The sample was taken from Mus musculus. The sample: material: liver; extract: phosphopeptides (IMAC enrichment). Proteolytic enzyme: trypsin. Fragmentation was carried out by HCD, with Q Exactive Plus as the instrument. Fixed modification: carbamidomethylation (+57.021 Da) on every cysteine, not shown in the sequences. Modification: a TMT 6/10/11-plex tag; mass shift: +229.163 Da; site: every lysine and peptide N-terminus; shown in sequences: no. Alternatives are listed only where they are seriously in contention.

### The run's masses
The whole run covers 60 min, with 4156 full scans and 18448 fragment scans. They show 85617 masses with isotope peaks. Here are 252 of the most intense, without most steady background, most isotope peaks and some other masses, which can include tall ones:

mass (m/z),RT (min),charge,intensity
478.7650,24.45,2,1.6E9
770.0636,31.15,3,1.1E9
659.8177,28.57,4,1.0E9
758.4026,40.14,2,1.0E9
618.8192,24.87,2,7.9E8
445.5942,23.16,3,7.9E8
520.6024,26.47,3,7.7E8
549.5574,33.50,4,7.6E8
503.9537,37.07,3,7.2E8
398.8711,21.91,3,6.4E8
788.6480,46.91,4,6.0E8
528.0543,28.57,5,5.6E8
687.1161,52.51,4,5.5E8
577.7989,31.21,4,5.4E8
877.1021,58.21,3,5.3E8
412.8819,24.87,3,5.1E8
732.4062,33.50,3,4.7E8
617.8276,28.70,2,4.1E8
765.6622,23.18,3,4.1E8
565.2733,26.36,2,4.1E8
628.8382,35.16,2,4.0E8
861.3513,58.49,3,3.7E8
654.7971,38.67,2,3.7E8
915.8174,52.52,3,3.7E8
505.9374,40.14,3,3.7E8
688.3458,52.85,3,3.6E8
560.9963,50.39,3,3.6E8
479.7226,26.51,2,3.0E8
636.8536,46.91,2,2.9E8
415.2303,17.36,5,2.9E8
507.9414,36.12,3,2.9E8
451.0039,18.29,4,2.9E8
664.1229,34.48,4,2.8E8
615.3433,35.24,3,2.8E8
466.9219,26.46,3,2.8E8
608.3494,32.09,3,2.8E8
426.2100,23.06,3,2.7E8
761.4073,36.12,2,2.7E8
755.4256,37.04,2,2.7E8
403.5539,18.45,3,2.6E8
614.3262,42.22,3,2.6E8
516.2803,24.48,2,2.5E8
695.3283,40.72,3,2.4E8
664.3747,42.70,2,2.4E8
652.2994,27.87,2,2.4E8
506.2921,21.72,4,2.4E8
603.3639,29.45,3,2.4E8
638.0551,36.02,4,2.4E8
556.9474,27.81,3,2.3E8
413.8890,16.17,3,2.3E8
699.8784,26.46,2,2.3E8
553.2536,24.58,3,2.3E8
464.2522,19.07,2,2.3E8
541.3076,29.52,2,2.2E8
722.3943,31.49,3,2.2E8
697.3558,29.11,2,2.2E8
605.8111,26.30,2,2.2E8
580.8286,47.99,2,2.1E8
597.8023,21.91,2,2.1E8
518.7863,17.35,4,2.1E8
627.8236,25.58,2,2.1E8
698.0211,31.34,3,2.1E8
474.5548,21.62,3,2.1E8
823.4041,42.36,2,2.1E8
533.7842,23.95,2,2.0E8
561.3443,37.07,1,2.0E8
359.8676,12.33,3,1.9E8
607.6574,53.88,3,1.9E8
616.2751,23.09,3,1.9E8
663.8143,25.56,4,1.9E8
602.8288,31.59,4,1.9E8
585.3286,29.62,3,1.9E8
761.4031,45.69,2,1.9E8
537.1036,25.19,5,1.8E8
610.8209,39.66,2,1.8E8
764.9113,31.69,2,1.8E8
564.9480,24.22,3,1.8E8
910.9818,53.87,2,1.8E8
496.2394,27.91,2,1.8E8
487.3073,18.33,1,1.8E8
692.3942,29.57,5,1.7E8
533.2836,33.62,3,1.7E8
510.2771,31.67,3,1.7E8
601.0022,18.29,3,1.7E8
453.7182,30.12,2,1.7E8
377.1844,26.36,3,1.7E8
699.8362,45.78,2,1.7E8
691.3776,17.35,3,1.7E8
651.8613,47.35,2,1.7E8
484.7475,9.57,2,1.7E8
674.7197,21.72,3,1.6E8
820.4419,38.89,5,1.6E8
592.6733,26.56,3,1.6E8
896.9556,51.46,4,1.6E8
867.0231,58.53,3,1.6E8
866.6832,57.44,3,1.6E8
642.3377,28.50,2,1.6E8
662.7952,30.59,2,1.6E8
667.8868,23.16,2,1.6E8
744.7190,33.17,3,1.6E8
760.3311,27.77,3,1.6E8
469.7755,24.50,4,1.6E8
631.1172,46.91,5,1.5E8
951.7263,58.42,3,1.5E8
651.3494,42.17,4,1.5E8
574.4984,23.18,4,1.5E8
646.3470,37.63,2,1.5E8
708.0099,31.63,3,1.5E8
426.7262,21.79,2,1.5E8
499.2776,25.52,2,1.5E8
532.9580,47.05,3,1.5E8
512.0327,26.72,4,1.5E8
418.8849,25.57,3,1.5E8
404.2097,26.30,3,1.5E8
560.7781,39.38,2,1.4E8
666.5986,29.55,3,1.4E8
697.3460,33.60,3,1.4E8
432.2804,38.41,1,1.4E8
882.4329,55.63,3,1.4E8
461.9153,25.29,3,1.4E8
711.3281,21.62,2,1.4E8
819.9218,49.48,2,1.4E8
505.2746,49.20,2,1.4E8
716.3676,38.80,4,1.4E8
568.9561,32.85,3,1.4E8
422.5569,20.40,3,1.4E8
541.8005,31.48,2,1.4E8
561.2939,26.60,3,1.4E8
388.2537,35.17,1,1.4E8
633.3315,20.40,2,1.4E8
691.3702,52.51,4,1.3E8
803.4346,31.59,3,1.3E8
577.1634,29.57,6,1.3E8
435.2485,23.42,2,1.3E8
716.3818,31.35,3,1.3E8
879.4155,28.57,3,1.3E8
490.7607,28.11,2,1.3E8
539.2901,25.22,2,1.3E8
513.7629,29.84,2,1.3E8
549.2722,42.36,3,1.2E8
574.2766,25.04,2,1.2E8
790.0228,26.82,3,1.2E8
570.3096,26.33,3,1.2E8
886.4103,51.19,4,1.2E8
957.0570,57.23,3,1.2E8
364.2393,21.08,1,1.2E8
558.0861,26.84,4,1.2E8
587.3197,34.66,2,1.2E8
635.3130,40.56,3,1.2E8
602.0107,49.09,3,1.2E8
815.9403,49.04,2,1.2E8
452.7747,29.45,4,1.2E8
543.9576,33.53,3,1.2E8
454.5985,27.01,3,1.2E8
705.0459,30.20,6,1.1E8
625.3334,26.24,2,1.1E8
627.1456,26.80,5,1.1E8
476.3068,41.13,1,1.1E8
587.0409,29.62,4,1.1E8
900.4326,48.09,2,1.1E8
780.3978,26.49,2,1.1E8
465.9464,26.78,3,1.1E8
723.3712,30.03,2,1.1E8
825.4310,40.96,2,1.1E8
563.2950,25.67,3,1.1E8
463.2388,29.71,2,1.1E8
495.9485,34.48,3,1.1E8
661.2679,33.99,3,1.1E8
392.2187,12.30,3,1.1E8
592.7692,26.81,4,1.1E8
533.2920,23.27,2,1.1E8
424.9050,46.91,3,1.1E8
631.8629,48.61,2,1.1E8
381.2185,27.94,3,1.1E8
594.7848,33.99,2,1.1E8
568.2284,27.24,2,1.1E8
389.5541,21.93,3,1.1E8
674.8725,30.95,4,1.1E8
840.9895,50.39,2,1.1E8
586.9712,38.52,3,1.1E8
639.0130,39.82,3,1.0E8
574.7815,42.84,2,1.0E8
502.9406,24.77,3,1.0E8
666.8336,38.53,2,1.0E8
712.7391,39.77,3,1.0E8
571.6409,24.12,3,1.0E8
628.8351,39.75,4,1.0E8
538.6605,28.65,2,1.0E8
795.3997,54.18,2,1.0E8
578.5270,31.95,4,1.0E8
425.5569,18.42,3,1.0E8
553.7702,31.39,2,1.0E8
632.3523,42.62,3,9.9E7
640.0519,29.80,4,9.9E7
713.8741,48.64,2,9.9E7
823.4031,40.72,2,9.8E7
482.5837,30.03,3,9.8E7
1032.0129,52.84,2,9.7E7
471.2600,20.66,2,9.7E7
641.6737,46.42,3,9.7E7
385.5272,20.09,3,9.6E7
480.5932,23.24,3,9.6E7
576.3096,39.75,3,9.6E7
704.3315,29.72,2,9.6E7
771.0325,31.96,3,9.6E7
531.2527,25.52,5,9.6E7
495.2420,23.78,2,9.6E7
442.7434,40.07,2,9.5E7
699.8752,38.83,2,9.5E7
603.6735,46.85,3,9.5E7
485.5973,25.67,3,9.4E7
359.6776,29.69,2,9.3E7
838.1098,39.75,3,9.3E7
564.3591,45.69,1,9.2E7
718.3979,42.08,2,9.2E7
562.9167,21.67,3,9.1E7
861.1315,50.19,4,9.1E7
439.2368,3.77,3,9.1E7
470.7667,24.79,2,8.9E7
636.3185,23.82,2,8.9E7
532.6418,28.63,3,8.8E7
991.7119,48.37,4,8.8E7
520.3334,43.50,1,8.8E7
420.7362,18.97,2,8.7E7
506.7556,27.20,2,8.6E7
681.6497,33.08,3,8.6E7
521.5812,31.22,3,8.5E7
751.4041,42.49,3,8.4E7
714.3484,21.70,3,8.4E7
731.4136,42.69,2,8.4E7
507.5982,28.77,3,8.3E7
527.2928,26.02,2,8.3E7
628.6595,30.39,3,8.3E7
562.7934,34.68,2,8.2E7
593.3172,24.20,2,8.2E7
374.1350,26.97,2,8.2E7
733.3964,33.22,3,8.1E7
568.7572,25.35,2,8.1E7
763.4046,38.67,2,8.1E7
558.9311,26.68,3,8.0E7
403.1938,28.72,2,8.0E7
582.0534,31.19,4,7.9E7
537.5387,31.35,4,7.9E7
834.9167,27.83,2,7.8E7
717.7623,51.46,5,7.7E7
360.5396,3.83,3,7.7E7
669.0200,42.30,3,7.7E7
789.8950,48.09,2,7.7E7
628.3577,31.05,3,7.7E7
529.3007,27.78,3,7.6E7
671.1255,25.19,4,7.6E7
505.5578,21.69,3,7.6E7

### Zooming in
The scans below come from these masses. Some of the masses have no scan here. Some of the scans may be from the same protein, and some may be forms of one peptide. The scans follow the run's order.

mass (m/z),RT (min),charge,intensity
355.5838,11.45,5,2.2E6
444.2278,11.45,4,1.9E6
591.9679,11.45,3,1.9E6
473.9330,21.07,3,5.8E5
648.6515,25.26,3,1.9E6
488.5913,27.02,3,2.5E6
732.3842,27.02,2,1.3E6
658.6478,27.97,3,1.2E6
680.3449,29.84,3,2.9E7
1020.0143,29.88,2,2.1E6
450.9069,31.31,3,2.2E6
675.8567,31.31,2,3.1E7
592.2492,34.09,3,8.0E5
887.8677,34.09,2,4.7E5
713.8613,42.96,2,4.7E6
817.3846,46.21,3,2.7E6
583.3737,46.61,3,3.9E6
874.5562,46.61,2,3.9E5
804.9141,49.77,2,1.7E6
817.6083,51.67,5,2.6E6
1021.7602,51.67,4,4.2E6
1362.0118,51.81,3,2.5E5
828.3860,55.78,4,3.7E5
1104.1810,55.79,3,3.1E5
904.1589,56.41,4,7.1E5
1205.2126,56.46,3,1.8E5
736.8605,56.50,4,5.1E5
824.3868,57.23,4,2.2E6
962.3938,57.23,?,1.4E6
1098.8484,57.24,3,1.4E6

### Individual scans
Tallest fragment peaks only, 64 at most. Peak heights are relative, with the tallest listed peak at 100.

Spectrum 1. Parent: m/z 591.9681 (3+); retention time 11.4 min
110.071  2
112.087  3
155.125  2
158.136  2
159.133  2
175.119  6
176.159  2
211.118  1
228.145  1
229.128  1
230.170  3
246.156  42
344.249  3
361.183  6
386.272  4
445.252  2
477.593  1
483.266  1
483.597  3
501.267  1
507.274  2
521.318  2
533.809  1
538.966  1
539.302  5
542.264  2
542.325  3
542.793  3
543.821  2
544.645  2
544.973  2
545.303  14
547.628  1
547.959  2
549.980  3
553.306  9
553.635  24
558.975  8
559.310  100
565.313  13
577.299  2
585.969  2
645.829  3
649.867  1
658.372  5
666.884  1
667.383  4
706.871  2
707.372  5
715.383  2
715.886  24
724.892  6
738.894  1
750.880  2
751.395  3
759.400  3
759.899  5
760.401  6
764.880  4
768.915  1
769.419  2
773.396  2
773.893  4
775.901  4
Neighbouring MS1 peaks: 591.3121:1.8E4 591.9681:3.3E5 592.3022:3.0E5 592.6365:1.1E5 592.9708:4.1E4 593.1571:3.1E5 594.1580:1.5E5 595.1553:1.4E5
Ions assigned: 175.119 is y1; 246.156 is y2; 361.183 is y3; 542.793 is y8²⁺; 386.272 is b1; 764.880 is b9²⁺; 228.145 is y2-H2O; 229.128 is y2-NH3; 577.299 is y9-H3PO4²⁺; 645.829 is y10-H3PO4²⁺; 658.372 is b8-H3PO4²⁺; 715.886 is b9-H3PO4²⁺; 559.310 is precursor-H3PO4³⁺; 585.969 is precursor-H2O³⁺; 110.071 is imm(H); 112.087 is imm(R-NH3); 230.170 is cleaved tag
What it could be: {"RHS[Phospho]GHKGDDAR": "confident"}

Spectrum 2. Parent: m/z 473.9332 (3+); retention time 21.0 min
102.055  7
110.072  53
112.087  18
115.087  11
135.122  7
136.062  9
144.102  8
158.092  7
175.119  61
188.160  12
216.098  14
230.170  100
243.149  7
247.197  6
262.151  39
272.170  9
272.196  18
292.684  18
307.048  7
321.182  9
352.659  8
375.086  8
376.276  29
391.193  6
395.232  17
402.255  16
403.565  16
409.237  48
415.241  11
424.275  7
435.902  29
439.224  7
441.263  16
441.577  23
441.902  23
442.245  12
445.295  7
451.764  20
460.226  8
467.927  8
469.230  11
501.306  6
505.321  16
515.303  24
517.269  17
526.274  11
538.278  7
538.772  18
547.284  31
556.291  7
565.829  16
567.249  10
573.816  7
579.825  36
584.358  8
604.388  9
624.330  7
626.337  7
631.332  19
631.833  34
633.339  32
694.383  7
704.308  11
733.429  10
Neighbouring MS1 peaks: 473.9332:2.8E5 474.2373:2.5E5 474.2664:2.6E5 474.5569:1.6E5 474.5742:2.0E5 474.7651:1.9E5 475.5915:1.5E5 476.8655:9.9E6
Ions assigned: 175.119 is y1; 262.151 is y2; 391.193 is y3; 402.255 is b3²⁺; 515.303 is b5²⁺; 579.825 is b6²⁺; 158.092 is y1-NH3; 467.927 is precursor-H2O³⁺; 102.055 is imm(E); 112.087 is imm(R-NH3); 230.170 is cleaved tag
What it could be: {"EKSPEESR": "confident"}

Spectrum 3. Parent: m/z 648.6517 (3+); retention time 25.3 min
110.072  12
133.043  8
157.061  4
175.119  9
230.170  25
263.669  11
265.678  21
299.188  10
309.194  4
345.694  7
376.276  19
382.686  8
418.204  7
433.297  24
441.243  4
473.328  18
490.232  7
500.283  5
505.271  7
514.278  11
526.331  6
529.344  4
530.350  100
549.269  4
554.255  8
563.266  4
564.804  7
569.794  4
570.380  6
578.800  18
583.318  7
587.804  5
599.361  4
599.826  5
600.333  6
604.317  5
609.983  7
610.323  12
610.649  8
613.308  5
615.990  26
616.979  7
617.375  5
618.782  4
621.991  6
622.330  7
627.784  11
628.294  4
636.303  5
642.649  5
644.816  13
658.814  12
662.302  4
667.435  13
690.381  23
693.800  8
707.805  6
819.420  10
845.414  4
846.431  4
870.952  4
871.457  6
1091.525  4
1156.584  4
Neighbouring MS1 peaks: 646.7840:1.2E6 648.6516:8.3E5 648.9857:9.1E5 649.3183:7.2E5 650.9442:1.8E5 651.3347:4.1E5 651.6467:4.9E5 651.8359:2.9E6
Ions assigned: 376.276 is y1; 433.297 is y2; 530.350 is y3; 265.678 is y3²⁺; 690.381 is y4; 345.694 is y4²⁺; 819.420 is y5; 1091.525 is y8; 563.266 is b9²⁺; 627.784 is b10²⁺; 707.805 is b11²⁺; 526.331 is b3-H3PO4; 263.669 is b3-H3PO4²⁺; 299.188 is b4-H3PO4²⁺; 382.686 is b5-H2O²⁺; 418.204 is b6-H2O²⁺; 490.232 is b8-H2O²⁺; 514.278 is b9-H3PO4²⁺; 554.255 is b9-H2O²⁺; 1156.584 is b10-H3PO4; 578.800 is b10-H3PO4²⁺; 618.782 is b10-H2O²⁺; 658.814 is b11-H3PO4²⁺; 615.990 is precursor-H3PO4³⁺; 642.649 is precursor-H2O³⁺; 133.043 is imm(C(cam)); 230.170 is cleaved tag
What it could be: {"RAS[Phospho]ASAGSQECPGK": "fairly confident"}

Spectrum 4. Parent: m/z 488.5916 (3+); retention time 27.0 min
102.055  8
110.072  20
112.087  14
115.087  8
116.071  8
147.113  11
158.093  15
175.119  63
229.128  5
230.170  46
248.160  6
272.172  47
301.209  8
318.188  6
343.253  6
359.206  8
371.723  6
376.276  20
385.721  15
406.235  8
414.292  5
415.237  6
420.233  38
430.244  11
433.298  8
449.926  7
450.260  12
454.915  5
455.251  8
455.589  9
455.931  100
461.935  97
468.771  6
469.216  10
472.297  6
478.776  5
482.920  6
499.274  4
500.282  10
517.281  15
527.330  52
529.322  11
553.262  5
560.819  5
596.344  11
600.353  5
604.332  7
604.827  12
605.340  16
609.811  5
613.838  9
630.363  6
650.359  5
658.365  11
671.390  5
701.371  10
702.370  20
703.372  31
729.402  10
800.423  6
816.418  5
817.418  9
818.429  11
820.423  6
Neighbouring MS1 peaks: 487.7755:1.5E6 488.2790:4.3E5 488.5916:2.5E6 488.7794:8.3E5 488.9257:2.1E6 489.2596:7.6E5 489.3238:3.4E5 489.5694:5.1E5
Ions assigned: 175.119 is y1; 527.330 is y5; 301.209 is b1; 430.244 is b2; 517.281 is b3; 385.721 is b5²⁺; 469.216 is b6²⁺; 553.262 is b8²⁺; 609.811 is b9²⁺; 158.093 is y1-NH3; 229.128 is y2-NH3; 596.344 is y6-H3PO4; 468.771 is y9-H3PO4²⁺; 499.274 is b3-H2O; 420.233 is b6-H3PO4²⁺; 560.819 is b9-H3PO4²⁺; 455.931 is precursor-H3PO4³⁺; 482.920 is precursor-NH3³⁺; 102.055 is imm(E); 112.087 is imm(R-NH3); 230.170 is cleaved tag
What it could be: {"AESPRS[Phospho]PALAR": "confident"}

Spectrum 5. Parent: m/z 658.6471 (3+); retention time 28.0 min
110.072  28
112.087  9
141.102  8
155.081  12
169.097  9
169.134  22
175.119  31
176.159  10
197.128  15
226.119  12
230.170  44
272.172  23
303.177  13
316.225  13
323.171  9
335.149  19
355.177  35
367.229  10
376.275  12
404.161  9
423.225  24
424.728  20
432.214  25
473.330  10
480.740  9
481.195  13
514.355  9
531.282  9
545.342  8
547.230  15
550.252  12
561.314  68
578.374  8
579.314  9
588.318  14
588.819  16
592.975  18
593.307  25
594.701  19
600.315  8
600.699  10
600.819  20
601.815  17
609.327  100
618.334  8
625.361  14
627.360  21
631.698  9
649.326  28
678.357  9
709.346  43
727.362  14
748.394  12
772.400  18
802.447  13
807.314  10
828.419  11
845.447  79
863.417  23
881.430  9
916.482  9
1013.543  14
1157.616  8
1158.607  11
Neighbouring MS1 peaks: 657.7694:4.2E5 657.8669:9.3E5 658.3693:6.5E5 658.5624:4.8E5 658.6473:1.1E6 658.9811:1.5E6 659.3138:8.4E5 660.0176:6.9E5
Ions assigned: 175.119 is y1; 550.252 is y5; 649.326 is y6; 748.394 is y7; 845.447 is y8; 423.225 is y8²⁺; 916.482 is y9; 1013.543 is y10; 367.229 is b1; 807.314 is b5; 404.161 is b5²⁺; 481.195 is b7²⁺; 828.419 is y8-NH3; 709.346 is b5-H3PO4; 355.177 is b5-H3PO4²⁺; 863.417 is b7-H3PO4; 432.214 is b7-H3PO4²⁺; 480.740 is b8-H3PO4²⁺; 226.119 is int. GPA; 323.171 is int. PGPA; 110.072 is imm(H); 112.087 is imm(R-NH3); 230.170 is cleaved tag
What it could be: {"HS[Phospho]ASDPGPAPVVNSSSR": "tentative", "HSAS[Phospho]DPGPAPVVNSSSR": "tentative"}

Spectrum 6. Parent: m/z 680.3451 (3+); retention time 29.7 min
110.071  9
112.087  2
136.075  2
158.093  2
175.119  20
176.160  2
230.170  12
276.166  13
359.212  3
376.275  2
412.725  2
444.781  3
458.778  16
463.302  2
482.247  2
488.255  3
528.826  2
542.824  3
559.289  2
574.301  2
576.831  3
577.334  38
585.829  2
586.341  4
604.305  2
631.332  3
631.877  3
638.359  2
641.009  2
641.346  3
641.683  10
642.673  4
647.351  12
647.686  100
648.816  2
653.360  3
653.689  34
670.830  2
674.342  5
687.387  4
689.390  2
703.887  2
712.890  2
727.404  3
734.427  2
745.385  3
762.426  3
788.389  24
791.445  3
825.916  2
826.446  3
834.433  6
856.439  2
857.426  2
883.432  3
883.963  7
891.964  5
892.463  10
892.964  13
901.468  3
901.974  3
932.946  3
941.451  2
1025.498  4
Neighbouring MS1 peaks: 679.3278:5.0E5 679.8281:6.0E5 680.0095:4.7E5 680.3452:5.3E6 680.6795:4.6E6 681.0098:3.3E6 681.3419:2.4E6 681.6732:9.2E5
Ions assigned: 175.119 is y1; 604.305 is y5; 788.389 is y7; 359.212 is b1; 488.255 is b2; 559.289 is b3; 458.778 is b4²⁺; 542.824 is b6²⁺; 158.093 is y1-NH3; 1025.498 is y10-H3PO4; 727.404 is y12-H3PO4²⁺; 577.334 is b7-H3PO4²⁺; 712.890 is b10-H3PO4²⁺; 762.426 is b11-H3PO4²⁺; 883.963 is b13-H3PO4²⁺; 647.686 is precursor-H3PO4³⁺; 674.342 is precursor-H2O³⁺; 112.087 is imm(R-NH3); 230.170 is cleaved tag
What it could be: {"EEAKPAS[Phospho]PSSVQDR": "confident"}

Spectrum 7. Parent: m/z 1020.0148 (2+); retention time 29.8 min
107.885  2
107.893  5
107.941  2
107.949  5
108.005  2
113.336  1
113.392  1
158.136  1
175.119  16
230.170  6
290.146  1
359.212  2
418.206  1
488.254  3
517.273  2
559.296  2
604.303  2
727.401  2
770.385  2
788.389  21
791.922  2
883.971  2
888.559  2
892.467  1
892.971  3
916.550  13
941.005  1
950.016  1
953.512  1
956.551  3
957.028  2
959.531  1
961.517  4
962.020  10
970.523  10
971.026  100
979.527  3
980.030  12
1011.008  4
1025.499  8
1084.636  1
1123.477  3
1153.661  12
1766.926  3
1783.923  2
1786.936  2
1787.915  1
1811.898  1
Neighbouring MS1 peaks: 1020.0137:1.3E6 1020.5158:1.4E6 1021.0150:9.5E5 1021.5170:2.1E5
Same neutral mass as scan 6, in a different charge state and at about the same time. Shared peaks include scan 6's b1, b2, b3, y1, y5 and y7.
Ions assigned: 175.119 is y1; 290.146 is y2; 418.206 is y3; 517.273 is y4; 604.303 is y5; 788.389 is y7; 1123.477 is y10; 359.212 is b1; 488.254 is b2; 559.296 is b3; 916.550 is b4; 1084.636 is b6; 770.385 is y7-H2O; 1025.499 is y10-H3PO4; 727.401 is y12-H3PO4²⁺; 791.922 is y13-H3PO4²⁺; 1153.661 is b7-H3PO4; 1766.926 is b13-H3PO4; 883.971 is b13-H3PO4²⁺; 888.559 is a4; 971.026 is precursor-H3PO4²⁺; 1011.008 is precursor-H2O²⁺; 230.170 is cleaved tag
What it could be: {"EEAKPAS[Phospho]PSSVQDR": "confident"}

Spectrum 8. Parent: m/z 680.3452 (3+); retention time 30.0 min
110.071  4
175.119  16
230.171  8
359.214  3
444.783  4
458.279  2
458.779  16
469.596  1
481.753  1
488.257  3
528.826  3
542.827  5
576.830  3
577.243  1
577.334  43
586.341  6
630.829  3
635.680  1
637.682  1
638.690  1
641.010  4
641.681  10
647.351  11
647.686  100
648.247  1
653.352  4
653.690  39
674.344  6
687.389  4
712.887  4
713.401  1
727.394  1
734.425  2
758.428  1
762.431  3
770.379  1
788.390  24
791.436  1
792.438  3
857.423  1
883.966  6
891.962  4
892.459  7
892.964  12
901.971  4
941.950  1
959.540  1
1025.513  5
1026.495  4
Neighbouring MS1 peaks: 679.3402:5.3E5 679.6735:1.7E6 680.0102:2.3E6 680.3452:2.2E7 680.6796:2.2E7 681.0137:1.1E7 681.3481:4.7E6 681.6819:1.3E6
Same precursor as scan 6 and at about the same time. Shared peaks include scan 6's b1, b2, b4²⁺, b6²⁺, y1 and y7.
Ions assigned: 175.119 is y1; 788.390 is y7; 359.214 is b1; 488.257 is b2; 458.779 is b4²⁺; 542.827 is b6²⁺; 770.379 is y7-H2O; 577.334 is b7-H3PO4²⁺; 762.431 is b11-H3PO4²⁺; 883.966 is b13-H3PO4²⁺; 647.686 is precursor-H3PO4³⁺; 674.344 is precursor-H2O³⁺; 230.171 is cleaved tag
What it could be: {"EEAKPAS[Phospho]PSSVQDR": "confident"}

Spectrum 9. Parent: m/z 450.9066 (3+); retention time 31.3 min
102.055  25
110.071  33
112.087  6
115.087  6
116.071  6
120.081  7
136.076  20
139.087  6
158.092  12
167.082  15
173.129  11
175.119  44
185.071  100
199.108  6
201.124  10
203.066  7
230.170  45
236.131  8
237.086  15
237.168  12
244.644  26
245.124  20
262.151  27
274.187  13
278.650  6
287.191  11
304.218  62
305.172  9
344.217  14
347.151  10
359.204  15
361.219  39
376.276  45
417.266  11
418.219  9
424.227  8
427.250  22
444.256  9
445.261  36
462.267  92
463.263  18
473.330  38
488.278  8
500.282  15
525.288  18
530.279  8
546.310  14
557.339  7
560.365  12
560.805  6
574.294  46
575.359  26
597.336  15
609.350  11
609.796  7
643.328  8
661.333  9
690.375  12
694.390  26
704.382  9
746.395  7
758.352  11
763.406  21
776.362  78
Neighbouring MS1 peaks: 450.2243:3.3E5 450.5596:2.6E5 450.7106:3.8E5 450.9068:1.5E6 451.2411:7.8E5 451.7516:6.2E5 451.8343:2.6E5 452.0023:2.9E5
Ions assigned: 175.119 is y1; 262.151 is y2; 361.219 is y3; 462.267 is y4; 690.375 is y6; 287.191 is b1; 344.217 is b2; 445.261 is b3; 661.333 is b5; 776.362 is b6; 158.092 is y1-NH3; 245.124 is y2-NH3; 444.256 is y4-H2O; 557.339 is y5-H2O; 427.250 is b3-H2O; 643.328 is b5-H2O; 758.352 is b6-H2O; 417.266 is a3; 173.129 is int. TV-CO; 201.124 is int. TV; 203.066 is int. SD; 102.055 is imm(E); 112.087 is imm(R-NH3); 230.170 is cleaved tag
What it could be: {"GGTESDLTVSR": "confident"}

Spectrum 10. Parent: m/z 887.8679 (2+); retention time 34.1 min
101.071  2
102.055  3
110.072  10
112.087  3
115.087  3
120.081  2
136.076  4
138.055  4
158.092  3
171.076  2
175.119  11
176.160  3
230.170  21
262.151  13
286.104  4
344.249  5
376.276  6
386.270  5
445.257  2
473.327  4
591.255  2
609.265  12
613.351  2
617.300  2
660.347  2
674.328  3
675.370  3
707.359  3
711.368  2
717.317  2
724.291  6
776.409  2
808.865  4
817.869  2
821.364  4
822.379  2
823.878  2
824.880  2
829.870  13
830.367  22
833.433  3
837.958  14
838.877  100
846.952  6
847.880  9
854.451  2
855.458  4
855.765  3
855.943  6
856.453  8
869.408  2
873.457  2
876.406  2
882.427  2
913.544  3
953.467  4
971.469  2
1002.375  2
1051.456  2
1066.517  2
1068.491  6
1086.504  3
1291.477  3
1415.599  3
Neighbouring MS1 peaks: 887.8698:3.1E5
Ions assigned: 175.119 is y1; 262.151 is y2; 609.265 is y5; 724.291 is y6; 1002.375 is y8; 386.270 is b1; 1051.456 is b6; 158.092 is y1-NH3; 591.255 is y5-H2O; 1291.477 is y11-H3PO4; 675.370 is b4-H3PO4; 953.467 is b6-H3PO4; 1068.491 is b7-H3PO4; 1415.599 is b10-H3PO4; 838.877 is precursor-H3PO4²⁺; 102.055 is imm(E); 112.087 is imm(R-NH3); 136.076 is imm(Y); 230.170 is cleaved tag
What it could be: {"RGYS[Phospho]YDDSMESR": "confident"}

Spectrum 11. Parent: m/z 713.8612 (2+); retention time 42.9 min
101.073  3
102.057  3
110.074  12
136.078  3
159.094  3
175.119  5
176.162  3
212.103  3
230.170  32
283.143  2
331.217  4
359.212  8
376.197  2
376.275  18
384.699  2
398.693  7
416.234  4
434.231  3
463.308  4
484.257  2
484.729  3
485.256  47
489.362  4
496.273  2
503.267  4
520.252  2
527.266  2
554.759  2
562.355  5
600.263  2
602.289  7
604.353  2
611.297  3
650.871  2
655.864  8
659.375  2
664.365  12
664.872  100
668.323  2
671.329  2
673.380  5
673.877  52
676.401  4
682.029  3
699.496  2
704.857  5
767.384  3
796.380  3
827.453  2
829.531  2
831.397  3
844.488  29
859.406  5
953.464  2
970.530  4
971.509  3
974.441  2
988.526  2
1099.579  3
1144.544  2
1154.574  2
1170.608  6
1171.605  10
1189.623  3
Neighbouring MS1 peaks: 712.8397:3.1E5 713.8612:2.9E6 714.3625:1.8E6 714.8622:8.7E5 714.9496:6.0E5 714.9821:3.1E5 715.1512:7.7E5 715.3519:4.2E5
Ions assigned: 376.275 is y1; 562.355 is y2; 676.401 is y3; 844.488 is y5; 359.212 is b1; 416.234 is b2; 659.375 is y3-NH3; 970.530 is y7-H3PO4; 485.256 is b3-H3PO4; 767.384 is b6-H3PO4; 953.464 is b7-H3PO4; 331.217 is a1; 664.872 is precursor-H3PO4²⁺; 704.857 is precursor-H2O²⁺; 159.094 is imm(W); 230.170 is cleaved tag
What it could be: {"EGS[Phospho]PANWK": "confident"}

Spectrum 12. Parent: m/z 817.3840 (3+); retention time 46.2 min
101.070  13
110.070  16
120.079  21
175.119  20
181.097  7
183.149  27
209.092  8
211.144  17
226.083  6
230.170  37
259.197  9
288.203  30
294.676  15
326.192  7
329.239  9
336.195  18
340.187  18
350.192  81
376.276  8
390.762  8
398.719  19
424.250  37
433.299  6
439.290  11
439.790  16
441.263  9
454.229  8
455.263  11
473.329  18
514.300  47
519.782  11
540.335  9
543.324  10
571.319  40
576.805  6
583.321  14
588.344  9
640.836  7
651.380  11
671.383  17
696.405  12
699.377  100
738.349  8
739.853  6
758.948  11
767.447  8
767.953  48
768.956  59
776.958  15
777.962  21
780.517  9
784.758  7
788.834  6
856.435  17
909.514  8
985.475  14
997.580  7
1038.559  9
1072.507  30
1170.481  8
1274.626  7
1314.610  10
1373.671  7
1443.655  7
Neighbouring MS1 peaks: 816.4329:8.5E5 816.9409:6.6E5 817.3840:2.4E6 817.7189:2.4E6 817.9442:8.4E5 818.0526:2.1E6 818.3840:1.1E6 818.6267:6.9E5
Ions assigned: 175.119 is y1; 288.203 is y2; 514.300 is y4; 1170.481 is y9; 424.250 is b2; 571.319 is b3; 699.377 is b4; 350.192 is b4²⁺; 398.719 is b5²⁺; 909.514 is b6; 455.263 is b6²⁺; 1038.559 is b7; 519.782 is b7²⁺; 576.805 is b8²⁺; 640.836 is b9²⁺; 583.321 is y5-H3PO4; 696.405 is y6-H3PO4; 856.435 is y7-H3PO4; 985.475 is y8-H3PO4; 1072.507 is y9-H3PO4; 1314.610 is y11-H3PO4; 1443.655 is y12-H3PO4; 259.197 is a1; 543.324 is a3; 671.383 is a4; 183.149 is int. PL-CO; 211.144 is int. PL; 340.187 is int. PLE; 454.229 is int. PLEN; 101.070 is imm(Q); 110.070 is imm(H); 120.079 is imm(F); 230.170 is cleaved tag
What it could be: {"GHFQPLENQSECLS[Phospho]PELR": "confident"}

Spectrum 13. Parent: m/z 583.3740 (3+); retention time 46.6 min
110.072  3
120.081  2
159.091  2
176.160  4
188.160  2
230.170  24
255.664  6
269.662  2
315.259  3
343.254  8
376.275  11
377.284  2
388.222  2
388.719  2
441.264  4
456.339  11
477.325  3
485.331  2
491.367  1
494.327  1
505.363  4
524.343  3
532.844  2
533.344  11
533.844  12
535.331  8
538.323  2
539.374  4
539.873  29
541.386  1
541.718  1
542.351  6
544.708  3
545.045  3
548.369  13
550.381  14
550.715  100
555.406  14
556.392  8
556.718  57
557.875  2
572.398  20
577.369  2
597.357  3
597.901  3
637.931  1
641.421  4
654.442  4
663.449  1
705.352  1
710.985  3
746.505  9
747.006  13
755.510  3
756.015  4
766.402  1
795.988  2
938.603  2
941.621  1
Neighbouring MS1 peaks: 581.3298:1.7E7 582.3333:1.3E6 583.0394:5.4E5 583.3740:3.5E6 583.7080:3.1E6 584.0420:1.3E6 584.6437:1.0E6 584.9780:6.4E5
Ions assigned: 376.275 is y1; 572.398 is y3; 597.357 is y6²⁺; 343.254 is b1; 456.339 is b2; 555.406 is b3; 505.363 is b5²⁺; 641.421 is y4-H3PO4; 548.369 is y6-H3PO4²⁺; 597.901 is y7-H3PO4²⁺; 654.442 is y8-H3PO4²⁺; 539.873 is b6-H3PO4²⁺; 637.931 is b8-H3PO4²⁺; 315.259 is a1; 550.715 is precursor-H3PO4³⁺; 577.369 is precursor-H2O³⁺; 230.170 is cleaved tag
What it could be: {"ILVPKS[Phospho]PVK": "confident"}

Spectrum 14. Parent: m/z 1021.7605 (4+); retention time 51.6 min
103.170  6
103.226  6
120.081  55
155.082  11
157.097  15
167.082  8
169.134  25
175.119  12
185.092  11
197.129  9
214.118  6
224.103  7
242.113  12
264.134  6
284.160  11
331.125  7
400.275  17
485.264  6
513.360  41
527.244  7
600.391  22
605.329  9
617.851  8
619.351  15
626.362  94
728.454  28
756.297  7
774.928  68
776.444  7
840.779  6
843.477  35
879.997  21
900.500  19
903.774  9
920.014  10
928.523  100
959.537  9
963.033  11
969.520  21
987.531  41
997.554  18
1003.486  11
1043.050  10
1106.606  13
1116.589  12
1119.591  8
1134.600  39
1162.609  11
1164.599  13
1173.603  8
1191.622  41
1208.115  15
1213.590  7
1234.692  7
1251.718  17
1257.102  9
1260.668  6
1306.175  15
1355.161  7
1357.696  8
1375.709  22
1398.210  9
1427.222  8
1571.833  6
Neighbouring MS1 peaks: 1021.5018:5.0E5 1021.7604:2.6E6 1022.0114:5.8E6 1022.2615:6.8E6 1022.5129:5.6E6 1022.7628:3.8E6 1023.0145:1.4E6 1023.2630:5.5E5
Ions assigned: 175.119 is y1; 1251.718 is y12; 626.362 is y12²⁺; 774.928 is y15²⁺; 879.997 is y17²⁺; 928.523 is y18²⁺; 619.351 is y18³⁺; 1213.590 is y23²⁺; 1257.102 is y24²⁺; 1355.161 is y26²⁺; 903.774 is y26³⁺; 400.275 is b2; 513.360 is b3; 600.391 is b4; 728.454 is b5; 843.477 is b6; 900.500 is b7; 987.531 is b8; 1134.600 is b9; 1191.622 is b10; 1375.709 is b12; 1571.833 is b14; 1234.692 is y12-NH3; 617.851 is y12-NH3²⁺; 920.014 is y18-NH3²⁺; 963.033 is y19-H3PO4²⁺; 1043.050 is y20-H3PO4²⁺; 1164.599 is y23-H3PO4²⁺; 1208.115 is y24-H3PO4²⁺; 1306.175 is y26-H3PO4²⁺; 1398.210 is y28-H3PO4²⁺; 969.520 is b8-H2O; 1116.589 is b9-H2O; 1173.603 is b10-H2O; 1357.696 is b12-H2O; 959.537 is a8; 1106.606 is a9; 155.082 is int. GP; 157.097 is int. PS-CO; 167.082 is int. PS-H2O; 169.134 is int. PV-CO; 185.092 is int. PS; 197.129 is int. PV; 224.103 is int. GPS-H2O; 242.113 is int. GPS; 284.160 is int. SPV; 331.125 is int. SQN[Deamidated]; 527.244 is int. PVSGGE; 605.329 is int. PPLPAE; 120.081 is imm(F)
What it could be: {"GLLSQN[Deamidated]GSFGPSPVSGGECS[Phospho]PPLPAEPPGRPLSATLSR": "fairly confident"}

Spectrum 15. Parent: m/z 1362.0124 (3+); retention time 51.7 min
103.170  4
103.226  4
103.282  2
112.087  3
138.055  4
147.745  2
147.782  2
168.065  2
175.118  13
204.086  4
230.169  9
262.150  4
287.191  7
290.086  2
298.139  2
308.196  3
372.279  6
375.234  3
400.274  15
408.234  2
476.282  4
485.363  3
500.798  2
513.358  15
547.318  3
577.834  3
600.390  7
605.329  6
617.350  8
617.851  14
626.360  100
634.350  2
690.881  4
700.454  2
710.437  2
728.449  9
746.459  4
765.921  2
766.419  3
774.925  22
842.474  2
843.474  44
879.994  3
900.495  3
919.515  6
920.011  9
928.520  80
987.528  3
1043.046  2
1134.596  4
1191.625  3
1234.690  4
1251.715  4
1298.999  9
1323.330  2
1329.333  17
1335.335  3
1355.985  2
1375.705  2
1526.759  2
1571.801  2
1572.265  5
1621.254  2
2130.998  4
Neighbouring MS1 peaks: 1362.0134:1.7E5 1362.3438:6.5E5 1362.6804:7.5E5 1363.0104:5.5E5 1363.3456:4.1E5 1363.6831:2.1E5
The same neutral mass as scan 14, in a different charge state and at about the same time. A modification may sit on another residue here, which would move the fragments between the two sites. Shared peaks include scan 14's b6, b7, y1, y12, y12²⁺, y15²⁺, y17²⁺ and y18²⁺.
Ions assigned: 175.118 is y1; 262.150 is y2; 375.234 is y3; 476.282 is y4; 547.318 is y5; 634.350 is y6; 500.798 is y9²⁺; 577.834 is y11²⁺; 1251.715 is y12; 626.360 is y12²⁺; 690.881 is y13²⁺; 774.925 is y15²⁺; 879.994 is y17²⁺; 928.520 is y18²⁺; 1621.254 is y32²⁺; 287.191 is b1; 400.274 is b2; 513.358 is b3; 600.390 is b4; 728.449 is b5; 843.474 is b6; 900.495 is b7; 1234.690 is y12-NH3; 617.350 is y12-H2O²⁺; 617.851 is y12-NH3²⁺; 765.921 is y15-H2O²⁺; 766.419 is y15-NH3²⁺; 919.515 is y18-H2O²⁺; 920.011 is y18-NH3²⁺; 1043.046 is y20-H2O²⁺; 1572.265 is y32-H3PO4²⁺; 710.437 is b5-H2O; 2130.998 is b20-H3PO4; 372.279 is a2; 485.363 is a3; 700.454 is a5; 1329.333 is precursor-H3PO4³⁺; 298.139 is int. PAE; 308.196 is int. PPL; 408.234 is int. PPGR; 605.329 is int. PPLPAE; 112.087 is imm(R-NH3); 230.169 is cleaved tag
What it could be: {"GLLSQN[Deamidated]GS[Phospho]FGPSPVSGGECSPPLPAEPPGRPLSATLSR": "fairly confident"}

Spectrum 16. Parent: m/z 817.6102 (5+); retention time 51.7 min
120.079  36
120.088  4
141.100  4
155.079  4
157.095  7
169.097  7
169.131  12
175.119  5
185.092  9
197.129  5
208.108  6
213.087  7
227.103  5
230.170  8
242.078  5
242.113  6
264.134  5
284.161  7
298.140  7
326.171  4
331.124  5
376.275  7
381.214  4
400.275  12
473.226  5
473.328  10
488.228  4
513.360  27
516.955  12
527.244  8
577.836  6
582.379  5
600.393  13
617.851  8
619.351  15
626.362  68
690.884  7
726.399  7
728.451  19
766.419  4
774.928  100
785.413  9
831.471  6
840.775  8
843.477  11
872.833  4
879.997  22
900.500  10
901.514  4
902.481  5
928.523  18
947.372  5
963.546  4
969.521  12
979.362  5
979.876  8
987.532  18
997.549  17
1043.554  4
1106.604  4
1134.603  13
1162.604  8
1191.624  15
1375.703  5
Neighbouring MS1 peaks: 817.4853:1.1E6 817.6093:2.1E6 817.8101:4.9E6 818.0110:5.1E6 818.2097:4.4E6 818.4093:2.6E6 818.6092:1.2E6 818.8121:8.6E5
The same neutral mass as scan 15, in a different charge state and at about the same time. Recurring here: that scan's b7, y1, y11²⁺, y12²⁺, y13²⁺, y15²⁺, y17²⁺ and y18²⁺.
Ions assigned: 175.119 is y1; 577.836 is y11²⁺; 626.362 is y12²⁺; 690.884 is y13²⁺; 726.399 is y14²⁺; 774.928 is y15²⁺; 516.955 is y15³⁺; 831.471 is y16²⁺; 879.997 is y17²⁺; 928.523 is y18²⁺; 619.351 is y18³⁺; 400.275 is b2; 513.360 is b3; 600.393 is b4; 728.451 is b5; 843.477 is b6; 900.500 is b7; 617.851 is y12-NH3²⁺; 766.419 is y15-NH3²⁺; 582.379 is b4-H2O; 969.521 is b8-H3PO4; 169.097 is int. PA; 185.092 is int. PS; 197.129 is int. PV; 227.103 is int. EP; 242.113 is int. GPS; 284.161 is int. SPV; 298.140 is int. PAE; 331.124 is int. SQN[Deamidated]; 381.214 is int. PSPV; 527.244 is int. PVSGGE; 120.079 is imm(F); 230.170 is cleaved tag
What it could be: {"GLLSQN[Deamidated]GS[Phospho]FGPSPVSGGECSPPLPAEPPGRPLSATLSR": "fairly confident"}

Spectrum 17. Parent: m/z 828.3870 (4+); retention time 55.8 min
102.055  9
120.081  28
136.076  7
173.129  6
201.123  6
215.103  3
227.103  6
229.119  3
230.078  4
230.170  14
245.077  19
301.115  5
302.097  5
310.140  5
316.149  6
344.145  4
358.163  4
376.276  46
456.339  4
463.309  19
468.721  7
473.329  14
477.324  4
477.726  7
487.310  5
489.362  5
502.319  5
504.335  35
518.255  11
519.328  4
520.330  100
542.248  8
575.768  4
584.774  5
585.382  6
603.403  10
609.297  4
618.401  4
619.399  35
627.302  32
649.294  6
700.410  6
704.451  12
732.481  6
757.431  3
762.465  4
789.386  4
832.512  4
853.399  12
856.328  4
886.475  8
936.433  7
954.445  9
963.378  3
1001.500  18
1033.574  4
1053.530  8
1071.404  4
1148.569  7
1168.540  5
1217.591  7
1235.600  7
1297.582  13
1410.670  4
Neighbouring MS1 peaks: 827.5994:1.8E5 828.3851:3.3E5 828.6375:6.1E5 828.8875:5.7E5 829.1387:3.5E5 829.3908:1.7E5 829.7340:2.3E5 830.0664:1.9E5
Ions assigned: 376.276 is y1; 463.309 is y2; 520.330 is y3; 619.399 is y4; 732.481 is y5; 1033.574 is y8; 627.302 is b3; 853.399 is b5; 954.445 is b6; 1168.540 is b8; 1297.582 is b9; 1410.670 is b10; 502.319 is y3-H2O; 609.297 is b3-H2O; 936.433 is b6-H2O; 173.129 is int. TV-CO; 201.123 is int. TV; 215.103 is int. VD; 227.103 is int. PE; 229.119 is int. LD; 245.077 is int. DE; 302.097 is int. DEG; 316.149 is int. TVD; 344.145 is int. VDE; 358.163 is int. DEI; 542.248 is int. PETVD; 102.055 is imm(E); 136.076 is imm(Y); 230.170 is cleaved tag
What it could be: {"M[Oxidation]SYPETVDEILDVS[Phospho]EDEGDELVGSK": "confident"}

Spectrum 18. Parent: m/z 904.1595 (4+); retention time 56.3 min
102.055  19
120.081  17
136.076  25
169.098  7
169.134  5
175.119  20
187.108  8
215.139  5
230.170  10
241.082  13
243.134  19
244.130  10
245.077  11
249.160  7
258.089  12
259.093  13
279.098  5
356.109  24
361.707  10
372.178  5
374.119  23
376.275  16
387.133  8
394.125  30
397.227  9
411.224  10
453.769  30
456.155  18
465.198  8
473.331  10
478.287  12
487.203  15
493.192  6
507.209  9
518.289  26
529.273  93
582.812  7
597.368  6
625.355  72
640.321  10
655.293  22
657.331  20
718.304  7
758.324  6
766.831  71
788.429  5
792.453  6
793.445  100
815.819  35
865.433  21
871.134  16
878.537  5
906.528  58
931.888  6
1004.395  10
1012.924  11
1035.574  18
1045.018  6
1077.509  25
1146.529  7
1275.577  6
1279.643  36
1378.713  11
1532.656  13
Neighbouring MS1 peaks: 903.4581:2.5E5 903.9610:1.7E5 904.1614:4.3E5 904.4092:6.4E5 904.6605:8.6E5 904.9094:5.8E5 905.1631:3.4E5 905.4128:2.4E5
Ions assigned: 175.119 is y1; 529.273 is y5; 657.331 is y6; 865.433 is y8; 1077.509 is y10; 815.819 is y14²⁺; 478.287 is b2; 625.355 is b3; 793.445 is b5; 906.528 is b6; 1035.574 is b7; 1279.643 is b9; 1378.713 is b10; 1146.529 is y11-H3PO4; 1275.577 is y12-H3PO4; 718.304 is y13-H3PO4²⁺; 1532.656 is y14-H3PO4; 766.831 is y14-H3PO4²⁺; 1012.924 is y18-H3PO4²⁺; 878.537 is a6; 169.098 is int. PA; 215.139 is int. LE-CO; 241.082 is int. EE-H2O; 243.134 is int. LE; 245.077 is int. ED; 258.089 is int. PC; 259.093 is int. EE; 279.098 is int. YD; 356.109 is int. EED-H2O; 372.178 is int. LEE; 374.119 is int. EED; 387.133 is int. PCE; 394.125 is int. YDD; 411.224 is int. PALE; 487.203 is int. LEED; 493.192 is int. YDDV; 507.209 is int. IYDD; 655.293 is int. PALEED; 102.055 is imm(E); 120.081 is imm(F); 136.076 is imm(Y); 230.170 is cleaved tag
What it could be: {"FTFPALEEDVIYDDVPCES[Phospho]PDAHQPGAER": "confident"}

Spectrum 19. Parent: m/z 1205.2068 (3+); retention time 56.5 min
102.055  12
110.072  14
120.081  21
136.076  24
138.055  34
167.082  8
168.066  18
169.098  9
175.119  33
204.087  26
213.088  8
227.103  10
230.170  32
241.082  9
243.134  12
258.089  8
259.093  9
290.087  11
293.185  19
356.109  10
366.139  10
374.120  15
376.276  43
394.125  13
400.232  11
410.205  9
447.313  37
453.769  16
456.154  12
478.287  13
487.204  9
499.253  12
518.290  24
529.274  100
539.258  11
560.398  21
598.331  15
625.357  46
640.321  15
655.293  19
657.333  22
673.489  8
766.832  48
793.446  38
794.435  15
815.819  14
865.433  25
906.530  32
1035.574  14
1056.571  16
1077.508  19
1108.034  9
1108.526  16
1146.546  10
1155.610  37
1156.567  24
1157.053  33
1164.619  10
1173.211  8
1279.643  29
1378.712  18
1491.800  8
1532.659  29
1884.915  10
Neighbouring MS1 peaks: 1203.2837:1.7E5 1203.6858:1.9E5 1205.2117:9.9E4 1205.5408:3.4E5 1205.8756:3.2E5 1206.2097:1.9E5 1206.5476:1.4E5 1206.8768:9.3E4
Same neutral mass as scan 18, at another charge and at about the same time. The peaks in common include that scan's b9, b10, y1, y5, y6, y8, y10 and y14²⁺.
Ions assigned: 175.119 is y1; 529.274 is y5; 657.333 is y6; 865.433 is y8; 1077.508 is y10; 539.258 is y10²⁺; 815.819 is y14²⁺; 478.287 is b2; 625.357 is b3; 793.446 is b5; 906.530 is b6; 1035.574 is b7; 1164.619 is b8; 1279.643 is b9; 1378.712 is b10; 1491.800 is b11; 1884.915 is b14; 1532.659 is y14-H3PO4; 766.832 is y14-H3PO4²⁺; 169.098 is int. PA; 213.088 is int. PD; 241.082 is int. EE-H2O; 243.134 is int. LE; 259.093 is int. EE; 356.109 is int. EED-H2O; 374.120 is int. EED; 394.125 is int. YDD; 487.204 is int. LEED; 655.293 is int. PALEED; 102.055 is imm(E); 110.072 is imm(H); 120.081 is imm(F); 136.076 is imm(Y); 230.170 is cleaved tag
What it could be: {"FTFPALEEDVIYDDVPCES[Phospho]PDAHQPGAER": "confident"}

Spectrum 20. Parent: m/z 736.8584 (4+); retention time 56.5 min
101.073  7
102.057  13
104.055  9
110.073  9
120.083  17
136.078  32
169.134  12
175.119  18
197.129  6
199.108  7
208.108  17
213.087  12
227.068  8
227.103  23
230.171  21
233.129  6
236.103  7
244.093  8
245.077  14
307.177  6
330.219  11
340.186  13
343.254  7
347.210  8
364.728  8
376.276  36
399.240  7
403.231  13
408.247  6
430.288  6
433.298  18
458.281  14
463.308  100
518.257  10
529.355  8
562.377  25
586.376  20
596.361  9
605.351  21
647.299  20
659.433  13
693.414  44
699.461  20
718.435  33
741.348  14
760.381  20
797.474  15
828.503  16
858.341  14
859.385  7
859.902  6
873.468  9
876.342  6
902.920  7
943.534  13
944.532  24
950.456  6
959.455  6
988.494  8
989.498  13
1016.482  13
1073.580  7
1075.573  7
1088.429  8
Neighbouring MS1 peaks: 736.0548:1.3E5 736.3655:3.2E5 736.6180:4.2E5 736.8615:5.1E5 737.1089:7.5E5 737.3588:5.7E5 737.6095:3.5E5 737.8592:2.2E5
Ions assigned: 376.276 is y1; 463.308 is y2; 562.377 is y3; 659.433 is y4; 330.219 is y4²⁺; 343.254 is b1; 458.281 is b2; 605.351 is b3; 718.435 is b4; 944.532 is b6; 1075.573 is b7; 902.920 is b13²⁺; 959.455 is b14²⁺; 1016.482 is b15²⁺; 364.728 is y5-H3PO4²⁺; 408.247 is y6-H3PO4²⁺; 797.474 is b5-H2O; 950.456 is b14-H2O²⁺; 430.288 is a2; 169.134 is int. PV-CO; 197.129 is int. PV; 199.108 is int. PE-CO; 227.103 is int. PE; 340.186 is int. LPE; 104.055 is imm(M); 110.073 is imm(H); 120.083 is imm(F); 230.171 is cleaved tag
What it could be: {"LDFLPEMMVDHCSLNSS[Phospho]PVSK": "fairly confident"}

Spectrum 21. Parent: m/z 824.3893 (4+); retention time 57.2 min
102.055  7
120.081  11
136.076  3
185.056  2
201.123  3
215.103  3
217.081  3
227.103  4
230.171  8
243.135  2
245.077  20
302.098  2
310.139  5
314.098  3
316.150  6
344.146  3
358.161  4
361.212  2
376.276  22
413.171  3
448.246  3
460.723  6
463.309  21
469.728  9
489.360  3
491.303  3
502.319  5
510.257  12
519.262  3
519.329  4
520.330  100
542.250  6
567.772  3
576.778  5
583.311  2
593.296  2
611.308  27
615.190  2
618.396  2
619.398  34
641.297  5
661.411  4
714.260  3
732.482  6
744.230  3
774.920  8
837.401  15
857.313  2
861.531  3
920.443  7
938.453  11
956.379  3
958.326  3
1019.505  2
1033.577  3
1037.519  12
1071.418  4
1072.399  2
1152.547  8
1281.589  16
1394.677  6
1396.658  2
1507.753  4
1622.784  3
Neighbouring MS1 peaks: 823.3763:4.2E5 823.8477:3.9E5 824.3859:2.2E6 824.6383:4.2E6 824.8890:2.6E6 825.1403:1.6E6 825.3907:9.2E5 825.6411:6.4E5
Compared with scan 17, the neutral mass is about 15.99 Da lighter. Shared peaks include scan 17's y1, y2, y3, y4, y5 and y8. Shifted by that mass: scan 17's b3 to 611.308, b5 to 837.401, b6 to 938.453, b8 to 1152.547, b9 to 1281.589.
Ions assigned: 376.276 is y1; 463.309 is y2; 520.330 is y3; 619.398 is y4; 732.482 is y5; 861.531 is y6; 1033.577 is y8; 361.212 is b1; 448.246 is b2; 611.308 is b3; 837.401 is b5; 938.453 is b6; 1037.519 is b7; 1152.547 is b8; 1281.589 is b9; 1394.677 is b10; 1507.753 is b11; 1622.784 is b12; 502.319 is y3-H2O; 593.296 is b3-H2O; 920.443 is b6-H2O; 1019.505 is b7-H2O; 583.311 is a3; 201.123 is int. TV; 215.103 is int. VD; 217.081 is int. DE-CO; 227.103 is int. PE; 243.135 is int. EI; 245.077 is int. DE; 302.098 is int. DEG; 316.150 is int. TVD; 344.146 is int. VDE; 358.161 is int. DEI; 542.250 is int. PETVD; 102.055 is imm(E); 136.076 is imm(Y); 230.171 is cleaved tag
What it could be: {"MSYPETVDEILDVS[Phospho]EDEGDELVGSK": "confident"}

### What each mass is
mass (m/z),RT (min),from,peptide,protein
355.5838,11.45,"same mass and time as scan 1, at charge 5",RHS[Phospho]GHKGDDAR,Cwc22
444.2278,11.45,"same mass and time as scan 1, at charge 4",RHS[Phospho]GHKGDDAR,Cwc22
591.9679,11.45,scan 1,RHS[Phospho]GHKGDDAR,Cwc22
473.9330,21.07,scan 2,EKSPEESR,Mia3
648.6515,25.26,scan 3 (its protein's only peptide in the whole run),RAS[Phospho]ASAGSQECPGK,Rpgrip1l (rests on one peptide)
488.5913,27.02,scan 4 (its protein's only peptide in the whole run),AESPRS[Phospho]PALAR,Kif18b (rests on one peptide)
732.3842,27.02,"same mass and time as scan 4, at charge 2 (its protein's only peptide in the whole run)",AESPRS[Phospho]PALAR,Kif18b (rests on one peptide)
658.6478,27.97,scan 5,HS[Phospho]ASDPGPAPVVNSSSR (site uncertain),Mia3
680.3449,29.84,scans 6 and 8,EEAKPAS[Phospho]PSSVQDR,Mia3
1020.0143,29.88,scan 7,EEAKPAS[Phospho]PSSVQDR,Mia3
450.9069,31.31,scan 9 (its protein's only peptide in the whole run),GGTESDLTVSR,Sardh (rests on one peptide)
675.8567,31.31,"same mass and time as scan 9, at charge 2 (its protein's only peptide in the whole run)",GGTESDLTVSR,Sardh (rests on one peptide)
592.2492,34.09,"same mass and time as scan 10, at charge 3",RGYS[Phospho]YDDSMESR,Cwc22
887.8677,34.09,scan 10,RGYS[Phospho]YDDSMESR,Cwc22
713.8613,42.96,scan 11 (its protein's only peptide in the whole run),EGS[Phospho]PANWK,Actl6a (rests on one peptide)
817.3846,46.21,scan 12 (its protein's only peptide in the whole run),GHFQPLENQSECLS[Phospho]PELR,Znf655 (rests on one peptide)
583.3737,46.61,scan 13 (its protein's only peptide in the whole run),ILVPKS[Phospho]PVK,Cdyl (rests on one peptide)
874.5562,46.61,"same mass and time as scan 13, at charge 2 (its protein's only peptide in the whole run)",ILVPKS[Phospho]PVK,Cdyl (rests on one peptide)
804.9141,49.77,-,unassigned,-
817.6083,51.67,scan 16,GLLSQN[Deamidated]GS[Phospho]FGPSPVSGGECSPPLPAEPPGRPLSATLSR,Mia3
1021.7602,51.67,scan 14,GLLSQN[Deamidated]GSFGPSPVSGGECS[Phospho]PPLPAEPPGRPLSATLSR,Mia3
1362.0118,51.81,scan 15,GLLSQN[Deamidated]GS[Phospho]FGPSPVSGGECSPPLPAEPPGRPLSATLSR,Mia3
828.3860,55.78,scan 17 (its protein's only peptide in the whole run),M[Oxidation]SYPETVDEILDVS[Phospho]EDEGDELVGSK,Ank1 (rests on one peptide)
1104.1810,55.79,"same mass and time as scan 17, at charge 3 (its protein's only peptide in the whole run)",M[Oxidation]SYPETVDEILDVS[Phospho]EDEGDELVGSK,Ank1 (rests on one peptide)
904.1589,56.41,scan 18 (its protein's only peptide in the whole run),FTFPALEEDVIYDDVPCES[Phospho]PDAHQPGAER,Arhgef10l (rests on one peptide)
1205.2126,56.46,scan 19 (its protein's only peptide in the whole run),FTFPALEEDVIYDDVPCES[Phospho]PDAHQPGAER,Arhgef10l (rests on one peptide)
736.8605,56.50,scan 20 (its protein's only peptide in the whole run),LDFLPEMMVDHCSLNSS[Phospho]PVSK,Celf1 (rests on one peptide)
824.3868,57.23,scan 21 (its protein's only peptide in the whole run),MSYPETVDEILDVS[Phospho]EDEGDELVGSK,Ank1 (rests on one peptide)
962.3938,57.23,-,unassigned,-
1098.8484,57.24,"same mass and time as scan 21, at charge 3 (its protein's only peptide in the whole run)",MSYPETVDEILDVS[Phospho]EDEGDELVGSK,Ank1 (rests on one peptide)

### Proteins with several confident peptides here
- Scans 1 and 10: 2 peptides of Pre-mRNA-splicing factor CWC22 homolog (Cwc22, Q8C5N3). These scans cover residues 57-68 and 860-870 of its 908 residues.
- Scans 2, 5, 6, 7, 8, 14, 15 and 16: 4 peptides of Transport and Golgi organization protein 1 homolog (Mia3, Q8BI84). These scans cover residues 165-172, 1686-1723, 1751-1767 and 1909-1922 of its 1930 residues.